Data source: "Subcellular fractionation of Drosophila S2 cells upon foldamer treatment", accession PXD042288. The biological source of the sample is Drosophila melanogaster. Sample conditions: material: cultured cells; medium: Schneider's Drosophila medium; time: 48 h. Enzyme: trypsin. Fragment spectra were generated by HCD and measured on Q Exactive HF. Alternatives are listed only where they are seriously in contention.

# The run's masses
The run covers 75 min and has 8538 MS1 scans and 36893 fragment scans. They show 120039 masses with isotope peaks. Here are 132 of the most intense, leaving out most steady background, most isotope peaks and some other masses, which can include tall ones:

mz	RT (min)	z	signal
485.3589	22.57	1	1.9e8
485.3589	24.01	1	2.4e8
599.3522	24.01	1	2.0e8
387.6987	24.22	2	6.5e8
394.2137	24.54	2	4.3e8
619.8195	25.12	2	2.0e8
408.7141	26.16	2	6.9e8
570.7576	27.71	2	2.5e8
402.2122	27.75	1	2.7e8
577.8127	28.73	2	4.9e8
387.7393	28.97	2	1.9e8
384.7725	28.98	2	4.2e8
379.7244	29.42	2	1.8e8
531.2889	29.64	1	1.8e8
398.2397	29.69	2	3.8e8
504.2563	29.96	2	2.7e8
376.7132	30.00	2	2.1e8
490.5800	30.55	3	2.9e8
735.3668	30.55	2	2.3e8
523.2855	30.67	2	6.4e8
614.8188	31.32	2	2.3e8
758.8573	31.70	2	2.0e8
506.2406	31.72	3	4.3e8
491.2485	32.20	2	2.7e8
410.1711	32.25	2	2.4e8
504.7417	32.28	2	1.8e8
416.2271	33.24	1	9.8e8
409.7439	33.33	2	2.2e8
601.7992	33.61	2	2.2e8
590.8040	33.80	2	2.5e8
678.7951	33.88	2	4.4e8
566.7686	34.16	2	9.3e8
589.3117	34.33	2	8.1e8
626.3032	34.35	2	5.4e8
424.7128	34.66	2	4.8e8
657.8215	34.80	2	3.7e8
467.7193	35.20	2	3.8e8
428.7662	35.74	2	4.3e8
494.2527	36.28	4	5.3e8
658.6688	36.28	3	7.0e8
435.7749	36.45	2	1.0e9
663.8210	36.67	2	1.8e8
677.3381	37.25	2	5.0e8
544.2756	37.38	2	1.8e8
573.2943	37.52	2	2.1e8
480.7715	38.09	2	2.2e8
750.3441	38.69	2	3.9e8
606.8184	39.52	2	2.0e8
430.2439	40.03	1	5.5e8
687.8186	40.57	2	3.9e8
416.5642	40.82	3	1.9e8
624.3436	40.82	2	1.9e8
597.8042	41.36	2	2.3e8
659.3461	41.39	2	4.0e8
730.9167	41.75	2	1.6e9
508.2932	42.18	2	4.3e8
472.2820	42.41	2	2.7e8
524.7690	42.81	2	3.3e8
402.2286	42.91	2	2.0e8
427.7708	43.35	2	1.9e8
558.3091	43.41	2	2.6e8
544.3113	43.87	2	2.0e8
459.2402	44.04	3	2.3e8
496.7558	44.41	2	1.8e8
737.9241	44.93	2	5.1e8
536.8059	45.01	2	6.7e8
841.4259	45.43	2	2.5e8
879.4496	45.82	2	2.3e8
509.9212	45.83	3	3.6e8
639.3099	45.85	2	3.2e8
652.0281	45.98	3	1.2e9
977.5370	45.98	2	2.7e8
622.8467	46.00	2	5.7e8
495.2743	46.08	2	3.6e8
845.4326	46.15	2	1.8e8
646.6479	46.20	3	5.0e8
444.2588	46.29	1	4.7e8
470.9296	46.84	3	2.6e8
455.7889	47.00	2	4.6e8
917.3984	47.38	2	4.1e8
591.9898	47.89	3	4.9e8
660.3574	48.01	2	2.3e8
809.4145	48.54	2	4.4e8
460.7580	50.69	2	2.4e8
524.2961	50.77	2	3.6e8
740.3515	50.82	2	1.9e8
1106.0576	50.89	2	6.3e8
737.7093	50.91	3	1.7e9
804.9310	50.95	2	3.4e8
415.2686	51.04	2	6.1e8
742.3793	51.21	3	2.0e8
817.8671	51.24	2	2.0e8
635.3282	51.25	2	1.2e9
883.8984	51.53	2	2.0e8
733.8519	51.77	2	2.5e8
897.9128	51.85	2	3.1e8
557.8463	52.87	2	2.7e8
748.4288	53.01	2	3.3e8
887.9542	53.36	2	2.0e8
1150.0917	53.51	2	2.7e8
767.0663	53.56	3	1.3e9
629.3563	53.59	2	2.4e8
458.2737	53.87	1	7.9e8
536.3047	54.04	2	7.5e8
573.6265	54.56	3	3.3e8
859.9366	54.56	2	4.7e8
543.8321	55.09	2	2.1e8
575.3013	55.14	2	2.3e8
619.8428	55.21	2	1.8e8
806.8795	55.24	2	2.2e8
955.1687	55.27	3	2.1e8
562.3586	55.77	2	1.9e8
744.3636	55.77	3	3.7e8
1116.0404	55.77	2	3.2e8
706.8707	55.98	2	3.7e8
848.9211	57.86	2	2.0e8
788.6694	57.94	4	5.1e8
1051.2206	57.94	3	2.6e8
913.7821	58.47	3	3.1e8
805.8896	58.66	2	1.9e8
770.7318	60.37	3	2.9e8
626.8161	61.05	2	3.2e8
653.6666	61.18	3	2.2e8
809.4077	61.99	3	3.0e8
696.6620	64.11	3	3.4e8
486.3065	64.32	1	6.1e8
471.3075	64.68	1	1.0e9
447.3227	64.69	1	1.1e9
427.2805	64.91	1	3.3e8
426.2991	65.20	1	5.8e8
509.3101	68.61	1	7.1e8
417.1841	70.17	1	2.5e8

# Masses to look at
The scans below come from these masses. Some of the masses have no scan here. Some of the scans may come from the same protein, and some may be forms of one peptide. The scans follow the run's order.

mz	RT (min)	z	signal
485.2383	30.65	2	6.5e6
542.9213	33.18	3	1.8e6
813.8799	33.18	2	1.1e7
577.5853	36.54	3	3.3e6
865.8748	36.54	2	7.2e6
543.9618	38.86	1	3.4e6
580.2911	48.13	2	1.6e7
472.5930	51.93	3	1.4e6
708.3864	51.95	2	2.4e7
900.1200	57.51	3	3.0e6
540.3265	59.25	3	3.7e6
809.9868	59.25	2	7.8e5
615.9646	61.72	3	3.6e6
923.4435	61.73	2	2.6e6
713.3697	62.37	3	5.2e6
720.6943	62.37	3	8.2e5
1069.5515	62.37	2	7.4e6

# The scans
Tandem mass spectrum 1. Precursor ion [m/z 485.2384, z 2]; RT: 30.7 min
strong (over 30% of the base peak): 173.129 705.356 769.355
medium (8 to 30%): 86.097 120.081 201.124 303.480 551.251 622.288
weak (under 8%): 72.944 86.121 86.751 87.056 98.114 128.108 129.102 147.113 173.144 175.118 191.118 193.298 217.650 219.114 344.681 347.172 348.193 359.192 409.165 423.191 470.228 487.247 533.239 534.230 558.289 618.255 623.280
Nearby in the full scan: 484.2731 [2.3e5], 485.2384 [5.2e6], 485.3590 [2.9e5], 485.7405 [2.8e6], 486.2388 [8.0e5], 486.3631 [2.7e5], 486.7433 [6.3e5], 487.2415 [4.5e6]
Annotated peaks:
mz,ion
86.097,imm L/I
120.081,imm F
129.102,y1-H2O+
147.113,y1+
173.129,a2+
191.118,int(FA-CO)
201.124,b2+
219.114,int(FA)
347.172,int(FAQ)
348.193,b3+
359.192,y3-CH4SO+
423.191,y3+
533.239,y4-H2O+
551.251,y4+
558.289,y5-CH4SO+
622.288,y5+
705.356,y6-CH4SO+
769.355,y6+
Proposed sequence: SIFAQM[+15.9949]EK
ID confidence: 99%
Close rivals: none
Source protein: Ubiquitin carboxyl-terminal hydrolase (Usp14, Q9VKZ8)

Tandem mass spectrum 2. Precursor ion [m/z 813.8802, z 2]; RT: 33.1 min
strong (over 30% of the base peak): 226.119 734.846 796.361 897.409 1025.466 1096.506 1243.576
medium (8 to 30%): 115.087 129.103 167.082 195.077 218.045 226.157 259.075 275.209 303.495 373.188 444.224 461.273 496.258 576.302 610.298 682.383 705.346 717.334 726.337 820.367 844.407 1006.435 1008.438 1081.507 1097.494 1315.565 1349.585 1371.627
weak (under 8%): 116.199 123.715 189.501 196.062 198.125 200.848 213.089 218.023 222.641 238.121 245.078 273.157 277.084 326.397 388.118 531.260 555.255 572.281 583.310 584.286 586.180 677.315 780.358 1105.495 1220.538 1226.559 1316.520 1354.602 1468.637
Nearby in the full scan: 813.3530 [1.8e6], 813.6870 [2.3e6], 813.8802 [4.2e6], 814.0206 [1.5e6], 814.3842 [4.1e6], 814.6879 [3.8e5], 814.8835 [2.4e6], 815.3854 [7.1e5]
Annotated peaks:
mz,ion
198.125,int(PQ-CO)
226.119,int(PQ)
238.121,b3-H2O+
373.188,int(PQF)
444.224,int(PQFA)
496.258,y4+
531.260,b5+
572.281,int(PQFAQ)
584.286,b6-H2O+
610.298,y5+
677.315,y12-H2O++
726.337,y13-NH3++
734.846,y13++
796.361,y7+
897.409,y8+
1008.438,y9-NH3+
1025.466,y9+
1096.506,y10+
1226.559,y11-NH3+
1243.576,y11+
1354.602,y12-NH3+
1371.627,y12+
Proposed sequence: ASPQFAQTGENGTYR
ID confidence: 99%
Close rivals: none
Source protein: Ubiquitin carboxyl-terminal hydrolase (Usp14, Q9VKZ8)
Probably mixed in: EM[+15.9949]ETDEPKIEDVGEDEDADKK (3+, m/z 813.35): y2+ 275.209, b2+ 277.084, y4+ 461.273, y5+ 576.302, y6+ 705.346, y7+ 820.367, y9+ 1006.435, y11+ 1220.538

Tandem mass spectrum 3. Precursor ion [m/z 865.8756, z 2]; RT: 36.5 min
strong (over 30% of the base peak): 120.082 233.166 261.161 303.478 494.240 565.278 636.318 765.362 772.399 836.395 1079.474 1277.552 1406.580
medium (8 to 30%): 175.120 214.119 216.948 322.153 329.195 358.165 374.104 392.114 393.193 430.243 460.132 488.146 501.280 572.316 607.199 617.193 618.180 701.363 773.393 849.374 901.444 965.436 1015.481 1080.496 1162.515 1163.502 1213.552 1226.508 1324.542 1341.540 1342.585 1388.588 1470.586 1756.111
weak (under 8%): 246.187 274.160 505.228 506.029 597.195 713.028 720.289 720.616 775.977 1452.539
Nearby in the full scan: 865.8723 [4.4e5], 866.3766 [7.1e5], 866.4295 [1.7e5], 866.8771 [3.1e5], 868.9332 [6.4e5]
Annotated peaks:
mz,ion
120.082,imm F
175.120,y1+
233.166,a2+
261.161,b2+
322.153,y2+
329.195,y3-CH4SO+
374.104,int(EDM[+15.9949]-H2O)
392.114,int(EDM[+15.9949])
393.193,y3+
430.243,y4-CH4SO+
494.240,y4+
501.280,y5-CH4SO+
505.228,b4+
565.278,y5+
572.316,y6-CH4SO+
636.318,y6+
701.363,y7-CH4SO+
765.362,y7+
772.399,y8-CH4SO+
836.395,y8+
901.444,y9-CH4SO+
965.436,y9+
1015.481,y10-CH4SO+
1079.474,y10+
1162.515,y11-CH4SO+
1226.508,y11+
1277.552,y12-CH4SO+
1341.540,y12+
1406.580,y13-CH4SO+
1470.586,y13+
Proposed sequence: FIEDM[+15.9949]NEAEAATAM[+15.9949]R
ID confidence: 99%
Close rivals: none
Source protein: Ubiquitin carboxyl-terminal hydrolase (Usp14, Q9VKZ8)

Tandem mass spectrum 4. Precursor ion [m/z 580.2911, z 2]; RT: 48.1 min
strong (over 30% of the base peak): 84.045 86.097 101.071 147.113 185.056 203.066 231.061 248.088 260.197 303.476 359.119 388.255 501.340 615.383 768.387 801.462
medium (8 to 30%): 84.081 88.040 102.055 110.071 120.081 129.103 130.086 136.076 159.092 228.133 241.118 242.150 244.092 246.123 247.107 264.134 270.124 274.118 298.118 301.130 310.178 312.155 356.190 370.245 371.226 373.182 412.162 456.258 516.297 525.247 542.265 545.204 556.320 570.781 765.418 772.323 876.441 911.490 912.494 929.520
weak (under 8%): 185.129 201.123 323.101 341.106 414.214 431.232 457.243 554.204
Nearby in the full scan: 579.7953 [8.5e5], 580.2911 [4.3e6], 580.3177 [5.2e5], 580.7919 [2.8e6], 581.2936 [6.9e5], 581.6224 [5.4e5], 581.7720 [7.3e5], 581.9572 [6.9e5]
Annotated peaks:
mz,ion
84.045,imm Q-NH3
84.081,imm K-NH3
86.097,imm L/I
88.040,a1+
101.071,imm Q
129.103,y1-H2O+
130.086,y1-NH3+
147.113,y1+
159.092,imm W
203.066,a2+
228.133,int(NL)
231.061,b2+
242.150,int(LQ)
244.092,int(DQ)
260.197,y2+
301.130,int(WN)
341.106,b3-H2O+
356.190,int(NLQ)
359.119,b3+
370.245,y3-H2O+
371.226,y3-NH3+
388.255,y3+
414.214,int(WNL)
501.340,y4+
545.204,b4+
615.383,y5+
772.323,b6+
801.462,y6+
912.494,y7-NH3+
929.520,y7+
Proposed sequence: DDQWNLQIK
ID confidence: 99%
Close rivals: none
Source protein: Ubiquitin carboxyl-terminal hydrolase (Usp14, Q9VKZ8)

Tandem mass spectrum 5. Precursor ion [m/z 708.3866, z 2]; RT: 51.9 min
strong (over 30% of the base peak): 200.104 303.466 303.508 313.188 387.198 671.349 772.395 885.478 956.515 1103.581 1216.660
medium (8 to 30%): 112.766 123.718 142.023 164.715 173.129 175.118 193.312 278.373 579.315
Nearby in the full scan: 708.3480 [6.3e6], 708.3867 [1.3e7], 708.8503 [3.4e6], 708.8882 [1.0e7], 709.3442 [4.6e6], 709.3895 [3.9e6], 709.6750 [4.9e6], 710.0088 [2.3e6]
Annotated peaks:
mz,ion
175.118,y1+
200.104,b2+
313.188,b3+
387.198,y3+
671.349,y6+
772.395,y7+
885.478,y8+
956.515,y9+
1103.581,y10+
1216.660,y11+
Proposed sequence: AQLFALTGVQPDR
ID confidence: 99%
Close rivals: none
Source protein: Ubiquitin carboxyl-terminal hydrolase (Usp14, Q9VKZ8)

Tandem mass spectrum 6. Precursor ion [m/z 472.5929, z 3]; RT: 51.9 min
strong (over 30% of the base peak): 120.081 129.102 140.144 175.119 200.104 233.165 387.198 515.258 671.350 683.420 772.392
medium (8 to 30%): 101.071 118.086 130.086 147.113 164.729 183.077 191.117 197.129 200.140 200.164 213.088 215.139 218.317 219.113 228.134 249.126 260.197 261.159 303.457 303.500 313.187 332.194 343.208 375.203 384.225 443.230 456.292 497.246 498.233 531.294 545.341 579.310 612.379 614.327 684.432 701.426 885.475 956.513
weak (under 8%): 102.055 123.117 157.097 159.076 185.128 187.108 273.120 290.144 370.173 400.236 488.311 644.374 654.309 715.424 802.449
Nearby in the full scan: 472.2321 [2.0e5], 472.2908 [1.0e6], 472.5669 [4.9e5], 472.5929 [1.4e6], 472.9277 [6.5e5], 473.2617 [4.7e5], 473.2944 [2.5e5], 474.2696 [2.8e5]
The same neutral mass as scan 5, at another charge and at about the same time. Recurring here: that scan's b2+, b3+, y1+, y3+, y6+, y7+, y8+ and y9+.
Annotated peaks:
mz,ion
101.071,imm Q
120.081,imm F
129.102,int(GV-CO)
157.097,int(GV)
159.076,int(TG)
175.119,y1+
183.077,b2-NH3+
185.128,int(AL)
191.117,int(FA-CO)
197.129,int(LT-H2O)
200.104,b2+
200.140,int(VQ-CO)
213.088,int(PD)
215.139,int(LT)
219.113,int(FA)
228.134,int(VQ)
233.165,int(LF-CO)
249.126,y4-H2O++
261.159,int(LF)
273.120,y2-NH3+
290.144,y2+
313.187,b3+
332.194,int(LFA)
370.173,y3-NH3+
387.198,y3+
443.230,b4-NH3+
497.246,y4-H2O+
498.233,y4-NH3+
515.258,y4+
531.294,b5+
614.327,y5+
644.374,b6+
654.309,y6-NH3+
671.350,y6+
772.392,y7+
802.449,b8+
885.475,y8+
956.513,y9+
Proposed sequence: AQLFALTGVQPDR
ID confidence: 99%
Close rivals: none
Source protein: Ubiquitin carboxyl-terminal hydrolase (Usp14, Q9VKZ8)

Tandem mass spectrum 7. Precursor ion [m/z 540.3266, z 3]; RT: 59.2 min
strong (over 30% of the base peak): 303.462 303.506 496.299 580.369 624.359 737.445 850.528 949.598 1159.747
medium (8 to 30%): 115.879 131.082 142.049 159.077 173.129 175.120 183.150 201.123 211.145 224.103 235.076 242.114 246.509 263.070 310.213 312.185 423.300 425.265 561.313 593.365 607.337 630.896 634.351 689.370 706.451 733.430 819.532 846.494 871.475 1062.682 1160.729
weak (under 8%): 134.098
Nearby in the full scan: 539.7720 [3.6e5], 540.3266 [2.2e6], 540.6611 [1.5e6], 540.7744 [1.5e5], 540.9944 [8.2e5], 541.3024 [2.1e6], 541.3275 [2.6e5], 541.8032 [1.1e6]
Annotated peaks:
mz,ion
131.082,a2+
159.077,b2+
173.129,int(TV-CO)
175.120,y1+
183.150,int(PI-CO)
201.123,int(TV)
211.145,int(PI)
242.114,b3-H2O+
310.213,int(PIV)
423.300,int(PIVL)
425.265,y3+
496.299,y4+
580.369,y10++
607.337,y5-NH3+
624.359,y5+
630.896,y11++
737.445,y6+
850.528,y7+
949.598,y8+
1062.682,y9+
1159.747,y10+
Proposed sequence: GTTVTPIVLLQALHR
ID confidence: 99%
Close rivals: none
Source protein: Ubiquitin carboxyl-terminal hydrolase (Usp14, Q9VKZ8)

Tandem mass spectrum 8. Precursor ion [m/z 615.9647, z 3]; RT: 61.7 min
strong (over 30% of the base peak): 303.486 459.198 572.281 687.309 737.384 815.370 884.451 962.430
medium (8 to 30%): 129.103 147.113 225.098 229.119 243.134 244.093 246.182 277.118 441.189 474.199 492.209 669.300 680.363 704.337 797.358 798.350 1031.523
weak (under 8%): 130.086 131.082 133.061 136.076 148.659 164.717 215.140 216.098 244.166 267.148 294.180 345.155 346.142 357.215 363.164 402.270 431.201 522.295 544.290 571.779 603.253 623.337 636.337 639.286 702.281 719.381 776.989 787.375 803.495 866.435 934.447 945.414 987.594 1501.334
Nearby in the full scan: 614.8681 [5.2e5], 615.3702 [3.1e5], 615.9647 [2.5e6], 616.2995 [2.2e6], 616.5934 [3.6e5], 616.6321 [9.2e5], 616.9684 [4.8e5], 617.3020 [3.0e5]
Annotated peaks:
mz,ion
129.103,y1-H2O+
130.086,y1-NH3+
147.113,y1+
216.098,int(GGT)
225.098,b2+
229.119,int(ID)
244.093,int(DQ)
246.182,y2+
277.118,int(FE)
357.215,y3-H2O+
363.164,int(FGGT)
431.201,a4+
441.189,b4-H2O+
459.198,b4+
522.295,y4+
544.290,a5+
571.779,y10-NH3++
572.281,b5+
623.337,y5+
669.300,b6-H2O+
680.363,y6+
687.309,b6+
719.381,y7-H2O+
737.384,y7+
787.375,a7+
797.358,b7-H2O+
798.350,b7-NH3+
815.370,b7+
866.435,y8-H2O+
884.451,y8+
934.447,a8+
945.414,b8-NH3+
962.430,b8+
1031.523,y9+
Proposed sequence: HSSFIDQFFGGTFEVK
ID confidence: 99%
Close rivals: none
Source protein: Ubiquitin carboxyl-terminal hydrolase (Usp14, Q9VKZ8)

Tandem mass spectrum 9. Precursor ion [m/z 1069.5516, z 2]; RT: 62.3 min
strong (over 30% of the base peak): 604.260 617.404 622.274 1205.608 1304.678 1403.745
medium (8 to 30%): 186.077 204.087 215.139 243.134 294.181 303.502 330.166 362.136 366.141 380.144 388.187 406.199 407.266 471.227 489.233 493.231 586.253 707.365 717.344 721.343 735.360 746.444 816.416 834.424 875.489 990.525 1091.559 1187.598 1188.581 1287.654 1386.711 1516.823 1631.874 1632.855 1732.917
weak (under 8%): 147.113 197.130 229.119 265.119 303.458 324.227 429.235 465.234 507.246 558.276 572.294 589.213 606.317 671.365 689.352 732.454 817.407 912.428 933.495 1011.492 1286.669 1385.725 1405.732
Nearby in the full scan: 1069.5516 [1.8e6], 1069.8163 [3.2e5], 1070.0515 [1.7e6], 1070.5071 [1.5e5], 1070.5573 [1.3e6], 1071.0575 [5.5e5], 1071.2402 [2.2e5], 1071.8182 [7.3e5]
Annotated peaks:
mz,ion
147.113,y1+
215.139,a2+
229.119,int(DI)
243.134,b2+
265.119,int(YT)
294.181,y2+
324.227,int(PIL)
330.166,int(TDI)
362.136,int(YTD-H2O)
380.144,int(YTD)
388.187,b3-H2O+
406.199,b3+
407.266,y3+
429.235,int(TDIV)
489.233,b4-H2O+
493.231,int(LYTD)
507.246,b4+
604.260,b5-H2O+
617.404,y5+
622.274,b5+
707.365,a6+
717.344,b6-H2O+
735.360,b6+
746.444,y6+
834.424,b7+
875.489,y7+
933.495,b8+
990.525,y8+
1091.559,y9+
1187.598,y10-H2O+
1188.581,y10-NH3+
1205.608,y10+
1286.669,y11-H2O+
1287.654,y11-NH3+
1304.678,y11+
1385.725,y12-H2O+
1386.711,y12-NH3+
1403.745,y12+
1516.823,y13+
1631.874,y14+
1732.917,y15+
Proposed sequence: ELYTDIVVNTDEEPILFK
ID confidence: 99%
Close rivals: none
Source protein: Ubiquitin carboxyl-terminal hydrolase (Usp14, Q9VKZ8)

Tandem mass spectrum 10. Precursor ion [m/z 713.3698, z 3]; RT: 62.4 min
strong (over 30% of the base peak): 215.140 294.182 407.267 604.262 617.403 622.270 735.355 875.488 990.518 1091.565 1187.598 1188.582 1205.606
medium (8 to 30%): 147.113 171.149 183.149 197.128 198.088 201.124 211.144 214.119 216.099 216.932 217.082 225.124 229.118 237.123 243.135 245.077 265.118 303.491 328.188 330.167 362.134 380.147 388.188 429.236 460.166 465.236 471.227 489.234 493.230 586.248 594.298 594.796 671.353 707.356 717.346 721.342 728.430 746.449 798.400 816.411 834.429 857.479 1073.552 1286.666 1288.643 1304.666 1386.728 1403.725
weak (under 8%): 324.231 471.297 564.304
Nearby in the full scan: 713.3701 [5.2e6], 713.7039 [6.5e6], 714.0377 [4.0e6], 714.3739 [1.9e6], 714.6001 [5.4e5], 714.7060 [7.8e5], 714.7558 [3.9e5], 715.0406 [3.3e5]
The same neutral mass as scan 9, at another charge and at about the same time. The peaks in common include scan 9's y5+, y6+, y7+, y8+, y9+, y10+, y11+ and y12+.
Annotated peaks:
mz,ion
147.113,y1+
183.149,int(PI-CO)
198.088,int(NT-H2O)
201.124,int(DI-CO)
211.144,int(PI)
214.119,int(VN)
215.140,a2+
216.099,int(NT)
217.082,int(TD)
225.124,b2-H2O+
229.118,int(DI)
237.123,int(YT-CO)
243.135,b2+
245.077,int(DE)
265.118,int(YT)
294.182,y2+
324.231,int(PIL)
328.188,int(DIV)
330.167,int(TDI)
362.134,int(YTD-H2O)
380.147,int(YTD)
388.188,b3-H2O+
407.267,y3+
429.236,y7-H2O++
460.166,int(NTDE)
471.297,int(PILF)
489.234,b4-H2O+
493.230,int(LYTD)
594.298,y10-H2O++
594.796,y10-NH3++
604.262,b5-H2O+
617.403,y5+
622.270,b5+
707.356,precursor-H2O+++
717.346,b6-H2O+
728.430,y6-H2O+
735.355,b6+
746.449,y6+
816.411,b7-H2O+
834.429,b7+
857.479,y7-H2O+
875.488,y7+
990.518,y8+
1073.552,y9-H2O+
1091.565,y9+
1187.598,y10-H2O+
1188.582,y10-NH3+
1205.606,y10+
1286.666,y11-H2O+
1304.666,y11+
1386.728,y12-NH3+
1403.725,y12+
Proposed sequence: ELYTDIVVNTDEEPILFK
ID confidence: 99%
Close rivals: none
Source protein: Ubiquitin carboxyl-terminal hydrolase (Usp14, Q9VKZ8)

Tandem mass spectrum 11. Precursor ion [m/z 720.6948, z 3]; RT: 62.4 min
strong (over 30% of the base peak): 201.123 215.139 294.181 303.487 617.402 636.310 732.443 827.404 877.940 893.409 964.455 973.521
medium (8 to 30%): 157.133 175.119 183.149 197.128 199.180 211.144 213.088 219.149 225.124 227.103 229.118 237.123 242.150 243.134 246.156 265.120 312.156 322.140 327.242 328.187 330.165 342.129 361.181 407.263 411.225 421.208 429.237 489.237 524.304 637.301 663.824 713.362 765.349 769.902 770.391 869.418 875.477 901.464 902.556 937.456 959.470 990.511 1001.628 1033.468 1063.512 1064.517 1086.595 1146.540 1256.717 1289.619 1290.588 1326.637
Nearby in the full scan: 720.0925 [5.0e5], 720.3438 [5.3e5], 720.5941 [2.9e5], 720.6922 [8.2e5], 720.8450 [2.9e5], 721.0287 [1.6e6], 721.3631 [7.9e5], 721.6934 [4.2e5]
Against scan 9, the neutral mass is about 21.97 Da heavier. Shared peaks include scan 9's b2+, y2+, y3+, y5+ and y7+. Moved by the same mass: scan 9's y11+ to 1326.637.
Annotated peaks:
mz,ion
215.139,a2+
225.124,b2-H2O+
243.134,b2+
294.181,y2+
312.156,int(TDI-H2O)
328.187,int(DIV)
330.165,int(TDI)
407.263,y3+
429.237,y7-H2O++
489.237,b4-H2O+
617.402,y5+
663.824,y11++
713.362,y12++
769.902,y13++
827.404,y14++
869.418,y15-NH3++
875.477,y7+
877.940,y15++
959.470,y16++
1326.637,y11+
Proposed sequence: ELYTDIVVNTDEEPILFK and a sodium ion in place of a proton (+21.982 Da), position not fixed by the fragments
ID confidence: 90%
Close rivals: none
Source protein: Ubiquitin carboxyl-terminal hydrolase (Usp14, Q9VKZ8)

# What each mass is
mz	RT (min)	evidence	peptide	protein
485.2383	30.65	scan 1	SIFAQM[+15.9949]EK	Usp14
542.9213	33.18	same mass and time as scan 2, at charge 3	ASPQFAQTGENGTYR	Usp14
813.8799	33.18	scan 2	ASPQFAQTGENGTYR	Usp14
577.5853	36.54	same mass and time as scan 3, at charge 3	FIEDM[+15.9949]NEAEAATAM[+15.9949]R	Usp14
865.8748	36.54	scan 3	FIEDM[+15.9949]NEAEAATAM[+15.9949]R	Usp14
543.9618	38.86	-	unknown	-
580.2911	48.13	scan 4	DDQWNLQIK	Usp14
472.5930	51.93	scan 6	AQLFALTGVQPDR	Usp14
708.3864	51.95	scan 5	AQLFALTGVQPDR	Usp14
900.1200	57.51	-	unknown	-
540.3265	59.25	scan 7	GTTVTPIVLLQALHR	Usp14
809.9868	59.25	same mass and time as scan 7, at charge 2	GTTVTPIVLLQALHR	Usp14
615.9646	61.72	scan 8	HSSFIDQFFGGTFEVK	Usp14
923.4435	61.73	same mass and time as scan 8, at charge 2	HSSFIDQFFGGTFEVK	Usp14
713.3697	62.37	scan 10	ELYTDIVVNTDEEPILFK	Usp14
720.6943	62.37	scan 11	ELYTDIVVNTDEEPILFK plus a sodium ion in place of a proton (+21.982 Da), site not determined	Usp14
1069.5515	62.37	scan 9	ELYTDIVVNTDEEPILFK	Usp14

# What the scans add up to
- Scans 1, 2, 3, 4, 5, 6, 7, 8, 9, 10 and 11: 8 peptides of Ubiquitin carboxyl-terminal hydrolase (Usp14, Q9VKZ8). These scans cover residues 13-43, 55-63, 87-101, 155-192 and 226-241 of its 475 residues.